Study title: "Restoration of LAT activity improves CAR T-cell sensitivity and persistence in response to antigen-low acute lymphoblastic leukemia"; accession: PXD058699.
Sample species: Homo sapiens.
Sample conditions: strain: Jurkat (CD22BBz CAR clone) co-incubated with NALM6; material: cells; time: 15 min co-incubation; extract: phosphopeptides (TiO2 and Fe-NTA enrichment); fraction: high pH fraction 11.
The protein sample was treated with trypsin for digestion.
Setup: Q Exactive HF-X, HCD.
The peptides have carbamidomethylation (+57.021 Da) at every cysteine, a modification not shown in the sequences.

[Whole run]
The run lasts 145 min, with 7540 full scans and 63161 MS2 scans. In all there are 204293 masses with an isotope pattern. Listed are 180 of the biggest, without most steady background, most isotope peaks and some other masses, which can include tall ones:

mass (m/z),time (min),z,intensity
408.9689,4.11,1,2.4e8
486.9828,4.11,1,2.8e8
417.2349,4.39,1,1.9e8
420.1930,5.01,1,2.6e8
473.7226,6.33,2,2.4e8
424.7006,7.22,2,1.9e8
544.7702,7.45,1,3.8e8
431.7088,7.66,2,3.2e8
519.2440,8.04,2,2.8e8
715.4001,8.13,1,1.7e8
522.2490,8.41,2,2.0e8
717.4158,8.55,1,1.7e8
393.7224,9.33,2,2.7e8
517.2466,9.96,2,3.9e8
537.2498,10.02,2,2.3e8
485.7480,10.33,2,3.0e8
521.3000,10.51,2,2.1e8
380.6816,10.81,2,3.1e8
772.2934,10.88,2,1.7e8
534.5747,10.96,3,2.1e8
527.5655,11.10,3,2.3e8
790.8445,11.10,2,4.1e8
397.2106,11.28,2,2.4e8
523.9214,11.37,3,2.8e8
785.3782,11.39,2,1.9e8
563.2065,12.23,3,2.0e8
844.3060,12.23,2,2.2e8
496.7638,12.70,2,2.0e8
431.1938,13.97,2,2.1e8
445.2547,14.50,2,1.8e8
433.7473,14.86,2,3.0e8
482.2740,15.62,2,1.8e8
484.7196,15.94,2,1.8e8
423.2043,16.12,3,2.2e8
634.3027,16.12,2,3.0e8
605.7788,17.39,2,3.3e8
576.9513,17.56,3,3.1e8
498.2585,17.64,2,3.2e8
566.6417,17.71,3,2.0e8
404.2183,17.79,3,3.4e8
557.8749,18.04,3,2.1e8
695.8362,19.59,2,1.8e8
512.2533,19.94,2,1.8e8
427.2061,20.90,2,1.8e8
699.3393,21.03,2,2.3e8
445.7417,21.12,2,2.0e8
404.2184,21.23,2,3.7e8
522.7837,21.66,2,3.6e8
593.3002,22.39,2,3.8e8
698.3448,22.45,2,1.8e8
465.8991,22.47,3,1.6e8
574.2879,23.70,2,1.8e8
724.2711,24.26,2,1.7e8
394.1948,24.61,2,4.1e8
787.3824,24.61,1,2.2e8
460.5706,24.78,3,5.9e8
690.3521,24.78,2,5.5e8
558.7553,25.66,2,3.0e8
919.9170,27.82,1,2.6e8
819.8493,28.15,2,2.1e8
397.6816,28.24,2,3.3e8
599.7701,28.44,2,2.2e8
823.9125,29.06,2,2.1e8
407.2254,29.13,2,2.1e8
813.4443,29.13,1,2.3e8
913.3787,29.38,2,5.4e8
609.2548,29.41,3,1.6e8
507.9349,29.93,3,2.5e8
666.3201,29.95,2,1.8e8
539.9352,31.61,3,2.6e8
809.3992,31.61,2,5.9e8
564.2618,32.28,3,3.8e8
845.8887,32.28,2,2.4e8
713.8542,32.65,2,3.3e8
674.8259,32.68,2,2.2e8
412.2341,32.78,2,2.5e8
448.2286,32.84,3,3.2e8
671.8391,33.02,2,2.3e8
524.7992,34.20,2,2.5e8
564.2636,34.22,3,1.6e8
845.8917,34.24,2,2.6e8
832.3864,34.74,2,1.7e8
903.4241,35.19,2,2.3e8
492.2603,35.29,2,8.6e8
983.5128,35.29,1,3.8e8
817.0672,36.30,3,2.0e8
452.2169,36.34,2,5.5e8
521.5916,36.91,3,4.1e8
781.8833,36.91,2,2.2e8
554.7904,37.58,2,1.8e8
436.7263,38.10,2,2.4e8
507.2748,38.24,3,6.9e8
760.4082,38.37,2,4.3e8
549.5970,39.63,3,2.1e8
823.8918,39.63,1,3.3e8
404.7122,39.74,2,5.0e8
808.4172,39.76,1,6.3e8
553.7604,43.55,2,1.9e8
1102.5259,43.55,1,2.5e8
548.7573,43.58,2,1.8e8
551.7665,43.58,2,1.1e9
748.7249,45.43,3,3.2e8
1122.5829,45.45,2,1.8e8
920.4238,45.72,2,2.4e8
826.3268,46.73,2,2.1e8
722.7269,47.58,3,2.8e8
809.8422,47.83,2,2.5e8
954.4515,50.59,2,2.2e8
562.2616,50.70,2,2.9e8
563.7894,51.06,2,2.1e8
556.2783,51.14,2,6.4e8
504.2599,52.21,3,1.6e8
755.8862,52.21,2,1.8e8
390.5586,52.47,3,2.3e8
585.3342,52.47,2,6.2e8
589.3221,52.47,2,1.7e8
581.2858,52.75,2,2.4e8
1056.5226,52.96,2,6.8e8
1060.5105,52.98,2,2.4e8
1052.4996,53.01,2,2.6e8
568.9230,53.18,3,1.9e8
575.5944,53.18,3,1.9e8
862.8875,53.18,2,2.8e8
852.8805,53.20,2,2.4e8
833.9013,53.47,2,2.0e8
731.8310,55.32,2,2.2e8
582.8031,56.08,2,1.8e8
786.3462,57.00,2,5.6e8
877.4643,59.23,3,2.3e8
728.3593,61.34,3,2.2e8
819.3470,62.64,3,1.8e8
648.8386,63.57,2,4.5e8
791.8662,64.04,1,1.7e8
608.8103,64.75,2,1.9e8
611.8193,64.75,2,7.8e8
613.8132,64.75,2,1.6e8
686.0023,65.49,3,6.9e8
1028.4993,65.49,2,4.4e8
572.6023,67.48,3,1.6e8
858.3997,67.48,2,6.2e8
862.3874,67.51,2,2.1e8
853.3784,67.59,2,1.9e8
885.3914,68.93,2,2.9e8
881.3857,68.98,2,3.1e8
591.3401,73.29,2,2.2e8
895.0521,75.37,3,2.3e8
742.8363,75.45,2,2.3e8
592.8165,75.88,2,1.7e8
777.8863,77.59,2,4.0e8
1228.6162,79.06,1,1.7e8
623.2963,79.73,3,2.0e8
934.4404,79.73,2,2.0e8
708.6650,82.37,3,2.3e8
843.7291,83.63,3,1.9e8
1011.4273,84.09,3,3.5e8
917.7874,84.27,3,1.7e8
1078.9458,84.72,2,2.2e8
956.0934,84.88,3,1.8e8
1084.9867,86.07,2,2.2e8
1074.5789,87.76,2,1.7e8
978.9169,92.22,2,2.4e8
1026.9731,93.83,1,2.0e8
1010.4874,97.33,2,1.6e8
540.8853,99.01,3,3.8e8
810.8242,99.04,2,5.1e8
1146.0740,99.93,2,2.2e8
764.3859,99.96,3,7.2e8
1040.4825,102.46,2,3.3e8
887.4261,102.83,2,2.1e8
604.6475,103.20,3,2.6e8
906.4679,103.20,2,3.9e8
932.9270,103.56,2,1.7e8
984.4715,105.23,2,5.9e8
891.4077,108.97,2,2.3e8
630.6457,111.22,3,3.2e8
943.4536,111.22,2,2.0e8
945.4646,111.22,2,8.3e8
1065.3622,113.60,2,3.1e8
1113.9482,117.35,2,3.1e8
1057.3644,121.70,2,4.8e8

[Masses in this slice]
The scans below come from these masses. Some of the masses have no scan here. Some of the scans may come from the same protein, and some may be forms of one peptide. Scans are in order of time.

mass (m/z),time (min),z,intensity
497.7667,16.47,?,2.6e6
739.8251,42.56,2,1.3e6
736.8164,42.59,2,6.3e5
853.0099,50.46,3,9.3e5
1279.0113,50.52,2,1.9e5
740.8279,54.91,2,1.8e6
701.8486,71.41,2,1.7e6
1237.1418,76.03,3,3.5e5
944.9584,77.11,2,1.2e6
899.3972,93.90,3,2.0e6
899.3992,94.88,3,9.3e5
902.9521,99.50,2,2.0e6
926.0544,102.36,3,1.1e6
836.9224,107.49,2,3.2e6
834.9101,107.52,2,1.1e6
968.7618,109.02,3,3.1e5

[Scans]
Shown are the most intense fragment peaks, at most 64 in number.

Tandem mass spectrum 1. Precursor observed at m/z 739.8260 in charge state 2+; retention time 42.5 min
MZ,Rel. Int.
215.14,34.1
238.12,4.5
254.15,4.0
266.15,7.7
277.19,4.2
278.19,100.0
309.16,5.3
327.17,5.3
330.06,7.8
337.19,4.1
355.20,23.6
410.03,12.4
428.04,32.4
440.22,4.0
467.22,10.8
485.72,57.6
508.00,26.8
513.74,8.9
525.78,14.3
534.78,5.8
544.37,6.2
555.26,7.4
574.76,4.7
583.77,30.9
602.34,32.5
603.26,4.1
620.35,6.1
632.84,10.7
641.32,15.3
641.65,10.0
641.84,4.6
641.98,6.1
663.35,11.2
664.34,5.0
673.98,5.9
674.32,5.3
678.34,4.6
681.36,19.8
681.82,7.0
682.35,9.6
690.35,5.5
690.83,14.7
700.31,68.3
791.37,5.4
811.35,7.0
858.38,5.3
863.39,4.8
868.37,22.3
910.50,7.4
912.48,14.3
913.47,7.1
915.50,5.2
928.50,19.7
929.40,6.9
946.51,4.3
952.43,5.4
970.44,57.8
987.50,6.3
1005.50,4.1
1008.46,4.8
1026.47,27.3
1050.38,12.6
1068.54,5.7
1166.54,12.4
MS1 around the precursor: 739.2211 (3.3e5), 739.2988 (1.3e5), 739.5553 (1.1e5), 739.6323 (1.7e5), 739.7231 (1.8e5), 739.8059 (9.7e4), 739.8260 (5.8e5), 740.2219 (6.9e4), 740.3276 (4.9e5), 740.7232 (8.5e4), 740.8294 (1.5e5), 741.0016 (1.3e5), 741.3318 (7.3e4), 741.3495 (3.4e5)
Fragment ions: {"278.19": "y2", "603.26": "y5", "700.31": "y6", "1026.47": "y9", "513.74": "y9++", "215.14": "b2", "602.34": "y6-H3PO4", "811.35": "y7-NH3", "928.50": "y9-H3PO4", "1008.46": "y9-H2O", "555.26": "y10-H3PO4++", "1166.54": "y11-H3PO4", "583.77": "y11-H3PO4++", "254.15": "b3-H2O", "355.20": "b4-H3PO4", "681.36": "b7-H3PO4", "858.38": "b8-H2O", "690.83": "prec-H3PO4++", "309.16": "PTQ-H2O internal", "327.17": "PTQ internal"}
Likeliest peptide: TLGT(+79.97)PTQPGST(+79.97)PR(+6.02)
Estimated probability: 0.90
Competing matches: TLGT(+79.97)PTQPGS(+79.97)TPR(+6.02) - 0.10
The site of the modification is ambiguous.

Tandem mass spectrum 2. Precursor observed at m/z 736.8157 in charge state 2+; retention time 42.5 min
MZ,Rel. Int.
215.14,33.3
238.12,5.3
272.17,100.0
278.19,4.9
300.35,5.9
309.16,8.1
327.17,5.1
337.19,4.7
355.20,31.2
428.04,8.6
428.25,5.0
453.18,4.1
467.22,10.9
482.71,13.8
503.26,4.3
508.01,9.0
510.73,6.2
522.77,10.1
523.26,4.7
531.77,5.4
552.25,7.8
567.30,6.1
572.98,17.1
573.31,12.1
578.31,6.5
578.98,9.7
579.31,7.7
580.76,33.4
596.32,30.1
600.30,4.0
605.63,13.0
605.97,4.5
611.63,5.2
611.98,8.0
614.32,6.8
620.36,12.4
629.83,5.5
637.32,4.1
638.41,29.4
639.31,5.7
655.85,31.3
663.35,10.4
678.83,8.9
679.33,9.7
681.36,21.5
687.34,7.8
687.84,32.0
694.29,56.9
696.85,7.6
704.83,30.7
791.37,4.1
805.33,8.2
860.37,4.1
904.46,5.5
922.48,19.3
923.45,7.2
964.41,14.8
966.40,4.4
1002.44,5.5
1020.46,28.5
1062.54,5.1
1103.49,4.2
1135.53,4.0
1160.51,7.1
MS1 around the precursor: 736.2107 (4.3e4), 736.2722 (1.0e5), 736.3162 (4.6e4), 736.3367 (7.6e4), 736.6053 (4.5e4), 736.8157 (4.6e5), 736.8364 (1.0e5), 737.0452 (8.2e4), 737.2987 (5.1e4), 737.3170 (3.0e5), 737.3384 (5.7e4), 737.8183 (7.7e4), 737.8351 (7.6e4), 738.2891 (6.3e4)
Relative to scan 1, this peptide measures about 6.02 Da lighter. Recurring here: that scan's b2. Shifted by that mass, divided by the ion's charge: that scan's y2 to 272.17, y6 to 694.29, y9++ to 510.73.
Fragment ions: {"272.17": "y2", "694.29": "y6", "510.73": "y9++", "215.14": "b2", "453.18": "b4", "596.32": "y6-H3PO4", "805.33": "y7-NH3", "552.25": "y10-H3PO4++", "1160.51": "y11-H3PO4", "580.76": "y11-H3PO4++", "355.20": "b4-H3PO4", "681.36": "b7-H3PO4", "1002.44": "b10-H2O", "1103.49": "b11-H3PO4", "309.16": "PTQ-H2O internal", "327.17": "PTQ internal"}
Likeliest peptide: TLGT(+79.97)PTQPGST(+79.97)PR
Estimated probability: 0.95

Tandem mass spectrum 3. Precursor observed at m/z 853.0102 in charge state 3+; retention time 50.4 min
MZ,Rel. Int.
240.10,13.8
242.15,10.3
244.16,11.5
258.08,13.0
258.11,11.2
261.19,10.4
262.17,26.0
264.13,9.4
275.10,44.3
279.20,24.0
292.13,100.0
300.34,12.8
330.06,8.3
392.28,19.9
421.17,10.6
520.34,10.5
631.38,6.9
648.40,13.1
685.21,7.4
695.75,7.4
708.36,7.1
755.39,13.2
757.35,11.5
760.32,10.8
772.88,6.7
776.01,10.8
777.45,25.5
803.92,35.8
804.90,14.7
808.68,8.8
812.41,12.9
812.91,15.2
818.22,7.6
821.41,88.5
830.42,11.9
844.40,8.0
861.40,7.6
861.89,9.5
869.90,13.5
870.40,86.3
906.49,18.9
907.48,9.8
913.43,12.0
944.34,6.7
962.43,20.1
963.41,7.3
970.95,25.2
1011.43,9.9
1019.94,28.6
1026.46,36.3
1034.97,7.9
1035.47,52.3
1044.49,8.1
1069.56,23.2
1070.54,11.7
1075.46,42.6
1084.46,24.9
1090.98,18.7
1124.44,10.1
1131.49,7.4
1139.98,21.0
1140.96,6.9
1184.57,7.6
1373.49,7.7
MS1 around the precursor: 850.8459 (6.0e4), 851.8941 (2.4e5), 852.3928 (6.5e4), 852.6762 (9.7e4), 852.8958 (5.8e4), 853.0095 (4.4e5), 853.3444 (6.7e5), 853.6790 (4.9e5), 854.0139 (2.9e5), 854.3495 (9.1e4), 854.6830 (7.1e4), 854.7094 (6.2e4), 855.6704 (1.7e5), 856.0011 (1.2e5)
Fragment ions: {"279.20": "y2", "392.28": "y3", "520.34": "y4", "648.40": "y5", "777.45": "y6", "906.49": "y7", "1069.56": "y8", "1184.57": "y9", "757.35": "y11++", "870.40": "y13++", "1011.43": "y15++", "292.13": "b2", "421.17": "b3", "818.22": "b6", "261.19": "y2-H2O", "262.17": "y2-NH3", "631.38": "y5-NH3", "708.36": "y11-H3PO4++", "772.88": "y12-H3PO4++", "821.41": "y13-H3PO4++", "861.40": "y13-H2O++", "861.89": "y13-NH3++", "962.43": "y15-H3PO4++", "1019.94": "y16-H3PO4++", "1084.46": "y17-H3PO4++", "1124.44": "y17-H2O++", "275.10": "b2-NH3", "695.75": "b11-H3PO4++", "264.13": "a2", "240.10": "QE-H2O internal", "242.15": "QL internal", "258.11": "QE internal"}
Likeliest peptide: YQEDS(+79.97)DPER(+6.02)S(+79.97)DYEEQQLQK(+4.03)
Estimated probability: 0.99

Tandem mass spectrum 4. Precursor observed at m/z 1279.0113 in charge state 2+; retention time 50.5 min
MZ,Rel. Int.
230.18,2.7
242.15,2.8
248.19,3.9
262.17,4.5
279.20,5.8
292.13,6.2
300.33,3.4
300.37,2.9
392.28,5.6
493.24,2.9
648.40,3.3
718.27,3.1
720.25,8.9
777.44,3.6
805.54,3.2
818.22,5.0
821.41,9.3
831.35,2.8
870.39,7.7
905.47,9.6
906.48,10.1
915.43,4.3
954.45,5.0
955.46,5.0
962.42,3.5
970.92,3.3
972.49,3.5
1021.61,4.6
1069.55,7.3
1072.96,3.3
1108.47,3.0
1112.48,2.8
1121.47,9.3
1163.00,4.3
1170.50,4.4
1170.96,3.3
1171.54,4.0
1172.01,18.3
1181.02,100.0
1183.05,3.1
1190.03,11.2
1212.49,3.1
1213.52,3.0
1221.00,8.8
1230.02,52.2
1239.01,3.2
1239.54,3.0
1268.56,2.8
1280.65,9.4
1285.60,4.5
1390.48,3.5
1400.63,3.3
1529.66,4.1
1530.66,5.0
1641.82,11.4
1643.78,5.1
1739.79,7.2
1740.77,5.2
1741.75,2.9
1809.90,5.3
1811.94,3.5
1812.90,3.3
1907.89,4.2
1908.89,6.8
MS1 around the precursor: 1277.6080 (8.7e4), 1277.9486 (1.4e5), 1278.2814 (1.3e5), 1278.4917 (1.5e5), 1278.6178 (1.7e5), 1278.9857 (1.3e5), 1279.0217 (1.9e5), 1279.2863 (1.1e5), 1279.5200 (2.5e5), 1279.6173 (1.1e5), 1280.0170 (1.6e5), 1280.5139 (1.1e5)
The same neutral mass as scan 3, in a different charge state and at about the same time. Shared peaks include scan 3's b6, y2, y3, y5, y6, y7, y8 and y13++.
Fragment ions: {"279.20": "y2", "392.28": "y3", "648.40": "y5", "777.44": "y6", "906.48": "y7", "1069.55": "y8", "1739.79": "y13", "870.39": "y13++", "292.13": "b2", "818.22": "b6", "262.17": "y2-NH3", "1641.82": "y13-H3PO4", "821.41": "y13-H3PO4++", "962.42": "y15-H3PO4++", "720.25": "b6-H3PO4", "1108.47": "b9-H3PO4", "1390.48": "b11-H3PO4", "1230.02": "prec-H3PO4++"}
Likeliest peptide: YQEDS(+79.97)DPER(+6.02)S(+79.97)DYEEQQLQK(+4.03)
Estimated probability: 0.99

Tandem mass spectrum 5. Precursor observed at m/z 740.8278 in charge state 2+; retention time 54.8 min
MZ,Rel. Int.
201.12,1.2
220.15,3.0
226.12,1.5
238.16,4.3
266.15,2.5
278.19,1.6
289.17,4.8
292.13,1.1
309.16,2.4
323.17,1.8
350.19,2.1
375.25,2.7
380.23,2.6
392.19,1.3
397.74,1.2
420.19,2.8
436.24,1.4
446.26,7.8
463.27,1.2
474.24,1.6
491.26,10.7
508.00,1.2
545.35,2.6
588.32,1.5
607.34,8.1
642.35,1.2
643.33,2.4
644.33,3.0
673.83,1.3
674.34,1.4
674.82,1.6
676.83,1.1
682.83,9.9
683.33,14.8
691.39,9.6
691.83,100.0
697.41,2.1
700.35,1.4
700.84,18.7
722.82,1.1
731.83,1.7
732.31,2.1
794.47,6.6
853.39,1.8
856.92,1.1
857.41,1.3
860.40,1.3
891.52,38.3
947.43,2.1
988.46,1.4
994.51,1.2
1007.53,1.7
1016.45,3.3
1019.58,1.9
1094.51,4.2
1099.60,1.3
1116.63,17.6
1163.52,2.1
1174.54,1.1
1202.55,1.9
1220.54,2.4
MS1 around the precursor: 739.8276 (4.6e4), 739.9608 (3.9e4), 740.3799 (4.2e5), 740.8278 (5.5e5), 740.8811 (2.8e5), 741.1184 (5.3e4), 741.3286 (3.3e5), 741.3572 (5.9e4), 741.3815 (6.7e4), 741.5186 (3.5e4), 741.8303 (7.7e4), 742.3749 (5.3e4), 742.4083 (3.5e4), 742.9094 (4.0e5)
Fragment ions: {"644.33": "y4", "860.40": "y6", "947.43": "y7", "1094.51": "y8", "220.15": "b2", "350.19": "y2-NH3", "1163.52": "y9-H3PO4", "1220.54": "y10-H3PO4", "289.17": "b3-H3PO4", "436.24": "b4-H3PO4", "853.39": "b8-H3PO4", "1016.45": "b9-H3PO4", "1202.55": "b10-H3PO4", "691.83": "prec-H3PO4++", "731.83": "prec-H2O++", "732.31": "prec-NH3++"}
Likeliest peptide: R(+6.02)GS(+79.97)FSSENYWR(+6.02)
Estimated probability: 0.99

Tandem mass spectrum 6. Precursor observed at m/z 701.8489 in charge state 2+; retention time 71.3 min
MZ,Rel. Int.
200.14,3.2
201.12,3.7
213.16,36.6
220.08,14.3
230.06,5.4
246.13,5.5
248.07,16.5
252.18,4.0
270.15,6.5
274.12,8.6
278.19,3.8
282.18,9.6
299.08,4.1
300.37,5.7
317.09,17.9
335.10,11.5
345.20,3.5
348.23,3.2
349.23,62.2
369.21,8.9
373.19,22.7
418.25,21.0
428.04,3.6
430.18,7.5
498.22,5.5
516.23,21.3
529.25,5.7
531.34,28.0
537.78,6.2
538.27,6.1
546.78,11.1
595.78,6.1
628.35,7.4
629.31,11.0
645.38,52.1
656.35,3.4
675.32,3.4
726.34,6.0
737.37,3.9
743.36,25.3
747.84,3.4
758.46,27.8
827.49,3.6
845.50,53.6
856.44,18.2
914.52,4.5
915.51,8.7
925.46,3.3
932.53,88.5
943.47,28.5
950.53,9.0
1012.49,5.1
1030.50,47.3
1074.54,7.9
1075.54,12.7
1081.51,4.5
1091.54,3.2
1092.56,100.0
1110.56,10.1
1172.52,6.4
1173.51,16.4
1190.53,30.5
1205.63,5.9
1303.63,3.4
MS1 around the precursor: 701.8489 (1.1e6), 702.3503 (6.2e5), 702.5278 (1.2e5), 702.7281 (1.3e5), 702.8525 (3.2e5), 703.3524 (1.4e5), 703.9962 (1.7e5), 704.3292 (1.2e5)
Fragment ions: {"252.18": "y2", "349.23": "y3", "516.23": "y4", "629.31": "y5", "743.36": "y6", "856.44": "y7", "943.47": "y8", "1030.50": "y9", "1190.53": "y10", "1303.63": "y11", "213.16": "b2", "373.19": "b3", "418.25": "y4-H3PO4", "498.22": "y4-H2O", "531.34": "y5-H3PO4", "645.38": "y6-H3PO4", "758.46": "y7-H3PO4", "845.50": "y8-H3PO4", "925.46": "y8-H2O", "932.53": "y9-H3PO4", "1012.49": "y9-H2O", "1092.56": "y10-H3PO4", "1172.52": "y10-H2O", "1173.51": "y10-NH3", "546.78": "y10-H3PO4++", "1205.63": "y11-H3PO4", "345.20": "a3", "201.12": "SL internal", "220.08": "CS-CO internal", "230.06": "CS-H2O internal", "246.13": "LC-CO internal", "248.07": "CS internal", "274.12": "LC internal", "317.09": "CSS-H2O internal", "335.10": "CSS internal"}
Likeliest peptide: VLCSSLNLS(+79.97)PAR(+6.02)
Estimated probability: 0.99

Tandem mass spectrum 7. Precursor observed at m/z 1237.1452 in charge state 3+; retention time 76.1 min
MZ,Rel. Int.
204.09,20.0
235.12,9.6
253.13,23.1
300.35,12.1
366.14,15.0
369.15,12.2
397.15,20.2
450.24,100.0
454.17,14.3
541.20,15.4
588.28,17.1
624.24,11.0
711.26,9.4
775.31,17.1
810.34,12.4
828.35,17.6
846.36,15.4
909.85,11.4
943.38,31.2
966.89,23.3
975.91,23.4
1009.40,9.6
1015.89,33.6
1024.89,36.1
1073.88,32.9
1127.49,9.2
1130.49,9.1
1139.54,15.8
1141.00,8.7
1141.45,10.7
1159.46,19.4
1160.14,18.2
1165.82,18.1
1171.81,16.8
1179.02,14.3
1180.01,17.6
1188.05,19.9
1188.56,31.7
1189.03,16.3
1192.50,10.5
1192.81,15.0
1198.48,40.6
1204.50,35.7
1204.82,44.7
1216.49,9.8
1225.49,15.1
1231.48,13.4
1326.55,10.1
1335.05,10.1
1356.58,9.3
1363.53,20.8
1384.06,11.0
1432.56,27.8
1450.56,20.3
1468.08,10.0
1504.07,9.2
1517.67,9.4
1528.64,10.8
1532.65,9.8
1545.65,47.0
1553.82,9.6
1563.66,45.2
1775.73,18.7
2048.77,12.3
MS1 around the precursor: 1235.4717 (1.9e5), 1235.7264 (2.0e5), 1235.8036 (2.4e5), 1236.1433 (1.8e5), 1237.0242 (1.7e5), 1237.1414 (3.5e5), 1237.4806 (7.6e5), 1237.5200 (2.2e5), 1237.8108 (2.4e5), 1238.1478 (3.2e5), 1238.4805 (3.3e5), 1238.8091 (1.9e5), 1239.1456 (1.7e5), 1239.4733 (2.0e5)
Fragment ions: {"450.24": "y4", "775.31": "y7", "846.36": "y8", "1009.40": "y9", "1225.49": "y11", "1073.88": "y19++", "397.15": "b4", "454.17": "b5", "541.20": "b6", "828.35": "b9", "943.38": "b10", "1159.46": "b12", "1216.49": "b13", "1363.53": "b14", "1450.56": "b15", "1563.66": "b16", "1775.73": "b18", "1432.56": "b27++", "1127.49": "y11-H3PO4", "2048.77": "y19-H3PO4", "1024.89": "y19-H3PO4++", "1335.05": "y25-H3PO4++", "624.24": "b7-H2O", "711.26": "b8-H2O", "810.34": "b9-H2O", "1141.45": "b12-H2O", "1198.48": "b13-H2O", "1545.65": "b16-H2O", "369.15": "a4", "1231.48": "prec-NH3+++"}
Likeliest peptide: DSGHGSTSVDSEGFSIPDTGSHCS(+79.97)SEYAASS(+79.97)PGDR(+6.02)
Estimated probability: 0.65
Competing matches: DSGHGSTSVDSEGFSIPDTGS(+79.97)HCSSEYAASS(+79.97)PGDR(+6.02) - 0.15; DSGHGSTSVDSEGFSIPDTGSHCS(+79.97)SEYAAS(+79.97)SPGDR(+6.02) - 0.05
The site of the modification is ambiguous.

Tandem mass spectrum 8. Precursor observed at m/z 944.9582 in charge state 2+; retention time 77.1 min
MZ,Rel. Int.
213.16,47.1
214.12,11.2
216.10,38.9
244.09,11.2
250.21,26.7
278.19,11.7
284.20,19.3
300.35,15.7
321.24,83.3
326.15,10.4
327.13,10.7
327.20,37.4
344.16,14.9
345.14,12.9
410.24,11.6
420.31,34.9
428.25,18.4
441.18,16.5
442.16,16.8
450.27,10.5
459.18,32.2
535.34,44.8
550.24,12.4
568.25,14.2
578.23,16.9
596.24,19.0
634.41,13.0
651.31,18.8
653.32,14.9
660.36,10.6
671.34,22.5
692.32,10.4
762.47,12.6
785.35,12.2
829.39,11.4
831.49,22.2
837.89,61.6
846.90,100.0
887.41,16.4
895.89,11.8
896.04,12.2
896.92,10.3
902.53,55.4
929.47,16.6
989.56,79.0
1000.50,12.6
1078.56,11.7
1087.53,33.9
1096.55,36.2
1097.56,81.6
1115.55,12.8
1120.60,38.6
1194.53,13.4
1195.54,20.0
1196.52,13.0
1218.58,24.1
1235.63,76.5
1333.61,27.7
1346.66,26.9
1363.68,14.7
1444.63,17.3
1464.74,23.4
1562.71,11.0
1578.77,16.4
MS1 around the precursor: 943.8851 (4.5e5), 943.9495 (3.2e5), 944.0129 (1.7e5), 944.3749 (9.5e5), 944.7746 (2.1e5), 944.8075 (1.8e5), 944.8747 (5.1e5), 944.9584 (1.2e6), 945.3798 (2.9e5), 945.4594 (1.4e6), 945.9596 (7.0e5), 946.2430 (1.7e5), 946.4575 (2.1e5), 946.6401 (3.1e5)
Fragment ions: {"250.21": "y2", "321.24": "y3", "420.31": "y4", "535.34": "y5", "634.41": "y6", "762.47": "y7", "929.47": "y8", "1000.50": "y9", "1087.53": "y10", "1218.58": "y11", "1333.61": "y12", "1562.71": "y14", "213.16": "b2", "327.20": "b3", "428.25": "b4", "671.34": "b6", "831.49": "y8-H3PO4", "902.53": "y9-H3PO4", "989.56": "y10-H3PO4", "1120.60": "y11-H3PO4", "1235.63": "y12-H3PO4", "1363.68": "y13-H3PO4", "1444.63": "y13-NH3", "1464.74": "y14-H3PO4", "1578.77": "y15-H3PO4", "410.24": "b4-H2O", "653.32": "b6-H2O", "785.35": "b7-NH3", "214.12": "VN internal", "216.10": "NT internal", "244.09": "QD internal", "326.15": "NTQ-H2O internal", "327.13": "TQD-H2O internal", "344.16": "NTQ internal", "345.14": "TQD internal", "459.18": "NTQD internal"}
Likeliest peptide: LVNTQDMSAS(+79.97)QVDVAVK(+4.03)
Estimated probability: 0.99

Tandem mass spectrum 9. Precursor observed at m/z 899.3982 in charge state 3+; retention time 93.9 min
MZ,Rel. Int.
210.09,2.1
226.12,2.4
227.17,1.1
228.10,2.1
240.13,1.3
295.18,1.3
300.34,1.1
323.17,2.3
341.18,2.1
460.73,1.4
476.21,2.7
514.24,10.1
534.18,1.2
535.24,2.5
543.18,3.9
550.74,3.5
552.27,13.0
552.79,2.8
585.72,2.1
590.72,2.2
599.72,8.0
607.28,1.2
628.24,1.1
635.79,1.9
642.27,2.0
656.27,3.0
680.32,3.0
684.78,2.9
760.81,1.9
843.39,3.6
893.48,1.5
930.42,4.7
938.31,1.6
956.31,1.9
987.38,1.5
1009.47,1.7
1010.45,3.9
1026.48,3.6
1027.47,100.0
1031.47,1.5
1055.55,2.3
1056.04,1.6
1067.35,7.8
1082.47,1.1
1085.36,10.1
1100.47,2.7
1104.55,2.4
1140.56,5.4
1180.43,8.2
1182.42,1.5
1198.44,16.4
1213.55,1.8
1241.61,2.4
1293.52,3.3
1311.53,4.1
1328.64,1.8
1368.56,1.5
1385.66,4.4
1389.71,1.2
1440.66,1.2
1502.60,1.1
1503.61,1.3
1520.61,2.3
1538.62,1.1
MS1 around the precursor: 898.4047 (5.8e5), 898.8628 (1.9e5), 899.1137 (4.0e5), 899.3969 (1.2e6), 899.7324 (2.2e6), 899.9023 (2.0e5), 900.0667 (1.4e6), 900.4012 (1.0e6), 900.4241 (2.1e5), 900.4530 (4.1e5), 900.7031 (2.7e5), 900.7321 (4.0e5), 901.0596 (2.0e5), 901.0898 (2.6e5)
Fragment ions: {"295.18": "y2", "552.27": "y4", "680.32": "y5", "843.39": "y6", "930.42": "y7", "1027.47": "y8", "514.24": "y8++", "1140.56": "y9", "1241.61": "y10", "1328.64": "y11", "1385.66": "y12", "956.31": "b8", "1085.36": "b9", "543.18": "b9++", "1198.44": "b10", "599.72": "b10++", "1311.53": "b11", "656.27": "b11++", "1368.56": "b12", "684.78": "b12++", "535.24": "y4-NH3", "1010.45": "y8-NH3", "938.31": "b8-H2O", "987.38": "b9-H3PO4", "1067.35": "b9-H2O", "534.18": "b9-H2O++", "1100.47": "b10-H3PO4", "1180.43": "b10-H2O", "550.74": "b10-H3PO4++", "590.72": "b10-H2O++", "1213.55": "b11-H3PO4", "1293.52": "b11-H2O", "607.28": "b11-H3PO4++", "635.79": "b12-H3PO4++", "1538.62": "b14-H2O", "226.12": "QP internal", "227.17": "LI internal", "476.21": "PSYQ internal"}
Likeliest peptide: ESSHNS(+79.97)SFELIGSTIPSYQPCNR(+6.02)
Estimated probability: 0.35
Competing matches: ESS(+79.97)HNSSFELIGSTIPSYQPCNR(+6.02) - 0.25; ES(+79.97)SHNSSFELIGSTIPSYQPCNR(+6.02) - 0.25; ESSHNSS(+79.97)FELIGSTIPSYQPCNR(+6.02) - 0.10
The site of the modification is ambiguous.

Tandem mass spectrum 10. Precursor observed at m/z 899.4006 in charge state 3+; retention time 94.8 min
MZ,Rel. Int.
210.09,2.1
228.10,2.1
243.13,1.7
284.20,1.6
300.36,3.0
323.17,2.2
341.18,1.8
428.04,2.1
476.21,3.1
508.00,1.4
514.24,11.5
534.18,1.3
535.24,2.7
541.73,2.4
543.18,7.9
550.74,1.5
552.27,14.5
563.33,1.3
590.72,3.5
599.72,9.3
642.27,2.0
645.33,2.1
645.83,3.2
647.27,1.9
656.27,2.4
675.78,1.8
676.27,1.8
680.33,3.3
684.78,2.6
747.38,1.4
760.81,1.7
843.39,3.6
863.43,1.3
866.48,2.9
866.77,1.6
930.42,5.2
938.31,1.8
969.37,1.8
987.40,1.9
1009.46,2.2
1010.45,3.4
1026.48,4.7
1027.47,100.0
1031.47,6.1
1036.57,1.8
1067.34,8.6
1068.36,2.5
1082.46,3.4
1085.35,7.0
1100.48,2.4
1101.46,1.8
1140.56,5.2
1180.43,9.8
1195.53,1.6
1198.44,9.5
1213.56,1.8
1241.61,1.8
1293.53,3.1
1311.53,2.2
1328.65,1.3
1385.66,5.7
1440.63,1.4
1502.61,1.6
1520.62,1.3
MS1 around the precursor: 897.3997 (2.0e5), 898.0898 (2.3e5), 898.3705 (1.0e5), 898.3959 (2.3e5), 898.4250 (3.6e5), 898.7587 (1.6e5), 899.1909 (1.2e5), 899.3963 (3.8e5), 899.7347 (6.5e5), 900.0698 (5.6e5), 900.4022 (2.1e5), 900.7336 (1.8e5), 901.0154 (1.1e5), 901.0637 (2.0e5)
Fragment ions: {"552.27": "y4", "680.33": "y5", "843.39": "y6", "930.42": "y7", "1027.47": "y8", "514.24": "y8++", "1140.56": "y9", "1241.61": "y10", "1328.65": "y11", "1385.66": "y12", "1085.35": "b9", "543.18": "b9++", "1198.44": "b10", "599.72": "b10++", "1311.53": "b11", "656.27": "b11++", "684.78": "b12++", "535.24": "y4-NH3", "1009.46": "y8-H2O", "1010.45": "y8-NH3", "938.31": "b8-H2O", "1067.34": "b9-H2O", "534.18": "b9-H2O++", "1100.48": "b10-H3PO4", "1180.43": "b10-H2O", "550.74": "b10-H3PO4++", "590.72": "b10-H2O++", "1213.56": "b11-H3PO4", "647.27": "b11-H2O++", "675.78": "b12-H2O++", "243.13": "EL internal", "284.20": "LIG internal", "476.21": "PSYQ internal", "676.27": "b12-H2O++ M+1"}
Likeliest peptide: ESSHNS(+79.97)SFELIGSTIPSYQPCNR(+6.02)
Estimated probability: 0.30
Competing matches: ESS(+79.97)HNSSFELIGSTIPSYQPCNR(+6.02) - 0.25; ES(+79.97)SHNSSFELIGSTIPSYQPCNR(+6.02) - 0.25; ESSHNSS(+79.97)FELIGSTIPSYQPCNR(+6.02) - 0.15
The site of the modification is ambiguous.

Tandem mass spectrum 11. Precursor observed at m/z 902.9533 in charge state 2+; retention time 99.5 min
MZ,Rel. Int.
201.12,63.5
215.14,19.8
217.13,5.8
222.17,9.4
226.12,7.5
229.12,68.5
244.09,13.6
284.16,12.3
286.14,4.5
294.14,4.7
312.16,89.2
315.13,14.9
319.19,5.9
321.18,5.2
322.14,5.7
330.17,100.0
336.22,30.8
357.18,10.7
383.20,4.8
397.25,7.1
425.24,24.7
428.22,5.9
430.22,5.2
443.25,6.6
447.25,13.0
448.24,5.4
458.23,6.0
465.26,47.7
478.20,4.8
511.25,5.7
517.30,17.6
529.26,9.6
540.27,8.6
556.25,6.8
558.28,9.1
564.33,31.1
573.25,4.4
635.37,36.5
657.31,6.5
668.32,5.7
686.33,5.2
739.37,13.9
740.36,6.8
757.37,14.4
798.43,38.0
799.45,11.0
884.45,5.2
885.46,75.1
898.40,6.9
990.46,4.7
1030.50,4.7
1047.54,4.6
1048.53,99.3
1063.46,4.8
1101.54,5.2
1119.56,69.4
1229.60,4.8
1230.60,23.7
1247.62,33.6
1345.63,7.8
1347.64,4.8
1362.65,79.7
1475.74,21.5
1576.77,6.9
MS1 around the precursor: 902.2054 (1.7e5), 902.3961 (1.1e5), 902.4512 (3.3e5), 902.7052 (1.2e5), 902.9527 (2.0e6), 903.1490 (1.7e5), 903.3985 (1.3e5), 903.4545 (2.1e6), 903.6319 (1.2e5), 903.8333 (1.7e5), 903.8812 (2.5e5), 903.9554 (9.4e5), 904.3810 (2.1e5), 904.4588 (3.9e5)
Fragment ions: {"222.17": "y2", "336.22": "y3", "465.26": "y4", "564.33": "y5", "635.37": "y6", "798.43": "y7", "885.46": "y8", "1048.53": "y9", "1119.56": "y10", "1247.62": "y11", "1362.65": "y12", "1475.74": "y13", "1576.77": "y14", "229.12": "b2", "330.17": "b3", "443.25": "b4", "558.28": "b5", "686.33": "b6", "757.37": "b7", "319.19": "y3-NH3", "447.25": "y4-H2O", "448.24": "y4-NH3", "1101.54": "y10-H2O", "1230.60": "y11-NH3", "1345.63": "y12-NH3", "312.16": "b3-H2O", "425.24": "b4-H2O", "540.27": "b5-H2O", "668.32": "b6-H2O", "739.37": "b7-H2O", "201.12": "a2", "215.14": "LT internal", "244.09": "DQ internal", "315.13": "DQA internal", "322.14": "AYS internal", "357.18": "LDQ internal", "428.22": "LDQA internal", "458.23": "TLDQ internal"}
Likeliest peptide: DLTLDQAYSYAVENAK(+4.03)
Estimated probability: 0.99

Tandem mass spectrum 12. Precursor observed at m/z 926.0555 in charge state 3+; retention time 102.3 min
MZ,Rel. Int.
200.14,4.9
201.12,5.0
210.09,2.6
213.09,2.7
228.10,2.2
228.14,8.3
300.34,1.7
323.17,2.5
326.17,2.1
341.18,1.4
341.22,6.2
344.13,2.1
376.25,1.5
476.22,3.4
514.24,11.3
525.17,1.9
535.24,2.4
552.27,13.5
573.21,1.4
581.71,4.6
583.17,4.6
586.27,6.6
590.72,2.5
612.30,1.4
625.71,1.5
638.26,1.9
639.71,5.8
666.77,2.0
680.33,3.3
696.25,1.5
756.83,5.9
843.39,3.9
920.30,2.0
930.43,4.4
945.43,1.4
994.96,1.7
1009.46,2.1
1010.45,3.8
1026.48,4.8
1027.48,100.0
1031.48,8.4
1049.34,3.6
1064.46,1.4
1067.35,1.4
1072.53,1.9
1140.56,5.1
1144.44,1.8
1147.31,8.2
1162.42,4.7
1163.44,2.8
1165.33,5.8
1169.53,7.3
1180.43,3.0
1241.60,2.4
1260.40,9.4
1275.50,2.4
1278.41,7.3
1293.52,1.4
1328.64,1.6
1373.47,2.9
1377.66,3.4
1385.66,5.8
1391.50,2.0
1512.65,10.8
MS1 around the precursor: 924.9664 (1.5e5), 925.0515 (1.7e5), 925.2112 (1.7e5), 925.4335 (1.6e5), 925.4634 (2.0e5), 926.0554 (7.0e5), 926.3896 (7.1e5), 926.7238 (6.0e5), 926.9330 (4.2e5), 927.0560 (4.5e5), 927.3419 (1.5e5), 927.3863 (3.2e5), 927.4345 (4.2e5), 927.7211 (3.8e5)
Fragment ions: {"552.27": "y4", "680.33": "y5", "843.39": "y6", "930.43": "y7", "1027.48": "y8", "514.24": "y8++", "1140.56": "y9", "1241.60": "y10", "1328.64": "y11", "1385.66": "y12", "1165.33": "b9", "583.17": "b9++", "1278.41": "b10", "639.71": "b10++", "1391.50": "b11", "696.25": "b11++", "535.24": "y4-NH3", "1009.46": "y8-H2O", "1010.45": "y8-NH3", "612.30": "y10-H2O++", "1067.35": "b9-H3PO4", "1147.31": "b9-H2O", "1180.43": "b10-H3PO4", "1260.40": "b10-H2O", "590.72": "b10-H3PO4++", "1293.52": "b11-H3PO4", "1373.47": "b11-H2O", "476.22": "PSYQ internal"}
Likeliest peptide: ES(+79.97)SHNS(+79.97)SFELIGSTIPSYQPCNR(+6.02)
Estimated probability: 0.20
Competing matches: ESS(+79.97)HNS(+79.97)SFELIGSTIPSYQPCNR(+6.02) - 0.20; ES(+79.97)SHNSS(+79.97)FELIGSTIPSYQPCNR(+6.02) - 0.15; ESS(+79.97)HNSS(+79.97)FELIGSTIPSYQPCNR(+6.02) - 0.15
The site of the modification is ambiguous.

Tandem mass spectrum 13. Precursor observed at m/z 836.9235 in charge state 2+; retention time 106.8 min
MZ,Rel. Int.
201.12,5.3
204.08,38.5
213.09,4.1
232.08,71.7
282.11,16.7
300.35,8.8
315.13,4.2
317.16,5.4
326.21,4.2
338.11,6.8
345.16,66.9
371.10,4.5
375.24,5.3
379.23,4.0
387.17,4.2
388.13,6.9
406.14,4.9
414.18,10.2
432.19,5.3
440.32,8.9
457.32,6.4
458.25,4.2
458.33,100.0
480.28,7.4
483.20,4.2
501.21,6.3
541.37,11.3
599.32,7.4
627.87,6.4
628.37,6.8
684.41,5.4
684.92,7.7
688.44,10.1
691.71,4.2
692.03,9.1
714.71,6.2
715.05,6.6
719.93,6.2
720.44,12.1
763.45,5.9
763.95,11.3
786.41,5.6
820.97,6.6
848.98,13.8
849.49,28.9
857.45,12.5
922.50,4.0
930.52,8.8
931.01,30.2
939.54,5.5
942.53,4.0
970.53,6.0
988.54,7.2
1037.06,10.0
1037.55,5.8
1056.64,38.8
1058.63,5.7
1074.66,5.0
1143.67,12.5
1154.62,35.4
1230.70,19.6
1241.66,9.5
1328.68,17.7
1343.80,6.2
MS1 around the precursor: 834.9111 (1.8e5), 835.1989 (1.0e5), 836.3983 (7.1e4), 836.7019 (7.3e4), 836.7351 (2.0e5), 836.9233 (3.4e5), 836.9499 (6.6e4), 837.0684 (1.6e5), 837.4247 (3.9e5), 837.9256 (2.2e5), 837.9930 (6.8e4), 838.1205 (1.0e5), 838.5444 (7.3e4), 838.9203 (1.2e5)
Fragment ions: {"458.33": "y4", "786.41": "y6", "857.45": "y7", "970.53": "y8", "1154.62": "y10", "1241.66": "y11", "1328.68": "y12", "232.08": "b2", "345.16": "b3", "432.19": "b4", "440.32": "y4-H2O", "541.37": "y5-H3PO4", "688.44": "y6-H3PO4", "1056.64": "y10-H3PO4", "1143.67": "y11-H3PO4", "1230.70": "y12-H3PO4", "1343.80": "y13-H3PO4", "414.18": "b4-H2O", "501.21": "b5-H2O", "204.08": "a2", "317.16": "a3", "201.12": "LS internal"}
Likeliest peptide: CALSSPSLAFT(+79.97)PPIK(+4.03)
Estimated probability: 0.99

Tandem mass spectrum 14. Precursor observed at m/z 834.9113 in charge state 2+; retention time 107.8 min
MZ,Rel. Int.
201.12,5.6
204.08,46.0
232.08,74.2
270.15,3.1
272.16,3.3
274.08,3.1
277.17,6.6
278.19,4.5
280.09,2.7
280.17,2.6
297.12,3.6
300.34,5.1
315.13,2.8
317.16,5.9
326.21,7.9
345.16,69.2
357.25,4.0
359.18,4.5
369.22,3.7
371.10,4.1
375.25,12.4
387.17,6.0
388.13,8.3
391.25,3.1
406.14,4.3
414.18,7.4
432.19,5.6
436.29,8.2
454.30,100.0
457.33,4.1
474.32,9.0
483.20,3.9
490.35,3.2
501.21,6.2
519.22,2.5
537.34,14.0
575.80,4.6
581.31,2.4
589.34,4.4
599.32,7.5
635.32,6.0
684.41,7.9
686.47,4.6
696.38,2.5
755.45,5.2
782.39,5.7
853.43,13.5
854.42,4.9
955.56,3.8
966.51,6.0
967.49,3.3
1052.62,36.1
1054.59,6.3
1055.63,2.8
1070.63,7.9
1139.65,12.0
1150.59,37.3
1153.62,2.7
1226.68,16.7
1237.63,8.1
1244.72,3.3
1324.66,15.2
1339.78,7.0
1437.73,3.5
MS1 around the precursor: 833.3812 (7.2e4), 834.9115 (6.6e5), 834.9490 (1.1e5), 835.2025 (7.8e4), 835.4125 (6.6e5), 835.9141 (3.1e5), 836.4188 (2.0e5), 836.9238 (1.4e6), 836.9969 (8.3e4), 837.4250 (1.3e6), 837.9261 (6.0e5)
Compared with scan 13, this peptide measures about 4.02 Da lighter. The peaks in common include scan 13's b2, b3 and b4. Moved by the same mass: that scan's y4 to 454.30, y6 to 782.39, y7 to 853.43, y8 to 966.51, y10 to 1150.59.
Fragment ions: {"357.25": "y3", "454.30": "y4", "635.32": "y5", "782.39": "y6", "853.43": "y7", "966.51": "y8", "1150.59": "y10", "575.80": "y10++", "1237.63": "y11", "1324.66": "y12", "1437.73": "y13", "232.08": "b2", "345.16": "b3", "432.19": "b4", "519.22": "b5", "436.29": "y4-H2O", "537.34": "y5-H3PO4", "684.41": "y6-H3PO4", "755.45": "y7-H3PO4", "955.56": "y9-H3PO4", "1052.62": "y10-H3PO4", "1139.65": "y11-H3PO4", "1226.68": "y12-H3PO4", "1339.78": "y13-H3PO4", "414.18": "b4-H2O", "501.21": "b5-H2O", "204.08": "a2", "317.16": "a3", "201.12": "LS internal", "272.16": "ALS internal"}
Likeliest peptide: CALSSPSLAFT(+79.97)PPIK
Estimated probability: 0.99

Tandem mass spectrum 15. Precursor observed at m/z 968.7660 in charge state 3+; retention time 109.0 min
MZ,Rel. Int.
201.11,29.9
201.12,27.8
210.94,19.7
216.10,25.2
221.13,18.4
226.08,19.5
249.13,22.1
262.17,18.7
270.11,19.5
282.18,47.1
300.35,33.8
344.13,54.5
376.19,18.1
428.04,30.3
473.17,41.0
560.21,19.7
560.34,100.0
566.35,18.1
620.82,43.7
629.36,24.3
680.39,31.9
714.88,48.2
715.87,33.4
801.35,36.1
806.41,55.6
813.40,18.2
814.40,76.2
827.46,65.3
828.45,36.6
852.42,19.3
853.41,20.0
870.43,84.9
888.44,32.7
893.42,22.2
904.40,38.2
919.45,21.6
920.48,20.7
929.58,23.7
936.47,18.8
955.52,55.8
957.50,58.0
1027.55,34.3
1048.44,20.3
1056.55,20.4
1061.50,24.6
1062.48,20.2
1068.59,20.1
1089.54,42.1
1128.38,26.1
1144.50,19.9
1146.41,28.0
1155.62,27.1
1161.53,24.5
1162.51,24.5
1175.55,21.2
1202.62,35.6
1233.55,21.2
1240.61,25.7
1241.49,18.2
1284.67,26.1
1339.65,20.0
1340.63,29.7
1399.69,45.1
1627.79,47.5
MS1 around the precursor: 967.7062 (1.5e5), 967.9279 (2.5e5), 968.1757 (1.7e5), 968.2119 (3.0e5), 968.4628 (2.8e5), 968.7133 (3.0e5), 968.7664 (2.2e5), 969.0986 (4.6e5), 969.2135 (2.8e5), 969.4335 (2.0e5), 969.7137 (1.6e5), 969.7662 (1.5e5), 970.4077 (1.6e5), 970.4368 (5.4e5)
Fragment ions: {"566.35": "y5", "680.39": "y6", "827.46": "y7", "955.52": "y8", "1068.59": "y9", "1155.62": "y10", "1284.67": "y11", "1399.69": "y12", "1627.79": "y14", "814.40": "y14++", "249.13": "b2", "262.17": "y2-NH3", "1161.53": "y20-H2O++", "1146.41": "b10-H2O", "221.13": "a2", "344.13": "PMD internal", "473.17": "PMDE internal"}
Likeliest peptide: TFTTNDS(+79.97)DTTIPMDESLQFNSSLQK(+4.03)
Estimated probability: 0.25
Competing matches: TFTT(+79.97)NDSDTTIPMDESLQFNSSLQK(+4.03) - 0.25; TFT(+79.97)TNDSDTTIPMDESLQFNSSLQK(+4.03) - 0.25; TFTTNDSDT(+79.97)TIPMDESLQFNSSLQK(+4.03) - 0.05
The site of the modification is ambiguous.

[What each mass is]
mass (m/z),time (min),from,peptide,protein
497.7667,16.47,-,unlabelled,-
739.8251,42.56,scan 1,TLGT(+79.97)PTQPGST(+79.97)PR(+6.02) (site uncertain),NUP35
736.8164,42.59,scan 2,TLGT(+79.97)PTQPGST(+79.97)PR,NUP35
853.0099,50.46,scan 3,YQEDS(+79.97)DPER(+6.02)S(+79.97)DYEEQQLQK(+4.03),ALKBH5
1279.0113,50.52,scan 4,YQEDS(+79.97)DPER(+6.02)S(+79.97)DYEEQQLQK(+4.03),ALKBH5
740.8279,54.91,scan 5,R(+6.02)GS(+79.97)FSSENYWR(+6.02),ALKBH5
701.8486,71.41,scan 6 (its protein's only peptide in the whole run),VLCSSLNLS(+79.97)PAR(+6.02),TADA2B (rests on one peptide)
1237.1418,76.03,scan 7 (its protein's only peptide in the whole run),DSGHGSTSVDSEGFSIPDTGSHCS(+79.97)SEYAASS(+79.97)PGDR(+6.02) (site uncertain),PMS2 (rests on one peptide)
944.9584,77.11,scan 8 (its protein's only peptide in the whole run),LVNTQDMSAS(+79.97)QVDVAVK(+4.03),PMS2 (rests on one peptide)
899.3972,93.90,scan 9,ESSHNS(+79.97)SFELIGSTIPSYQPCNR(+6.02) (site uncertain),CLSPN
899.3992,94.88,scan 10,ESSHNS(+79.97)SFELIGSTIPSYQPCNR(+6.02) (site uncertain),CLSPN
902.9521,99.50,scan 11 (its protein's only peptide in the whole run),DLTLDQAYSYAVENAK(+4.03),WARS1 (rests on one peptide)
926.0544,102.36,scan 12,ES(+79.97)SHNS(+79.97)SFELIGSTIPSYQPCNR(+6.02) (only a guess),"CLSPN, if the peptide is right"
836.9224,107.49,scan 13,CALSSPSLAFT(+79.97)PPIK(+4.03),NUP35
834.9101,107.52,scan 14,CALSSPSLAFT(+79.97)PPIK,NUP35
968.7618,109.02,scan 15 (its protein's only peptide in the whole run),TFTTNDS(+79.97)DTTIPMDESLQFNSSLQK(+4.03) (only a guess),"GOSR2, if the peptide is right (rests on one peptide)"

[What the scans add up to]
- Scans 1, 2, 13 and 14: 2 peptides of Nucleoporin NUP35 (NUP35, Q8NFH5). These scans cover residues 255-282 of its 326 residues.
- Scans 3, 4 and 5: 2 peptides of RNA demethylase ALKBH5 (ALKBH5, Q6P6C2). These scans cover residues 60-78 and 359-369 of its 394 residues.
- Scans 7 and 8: 2 peptides of Mismatch repair endonuclease PMS2 (PMS2, P54278). These scans cover residues 493-527 and 594-610 of its 862 residues.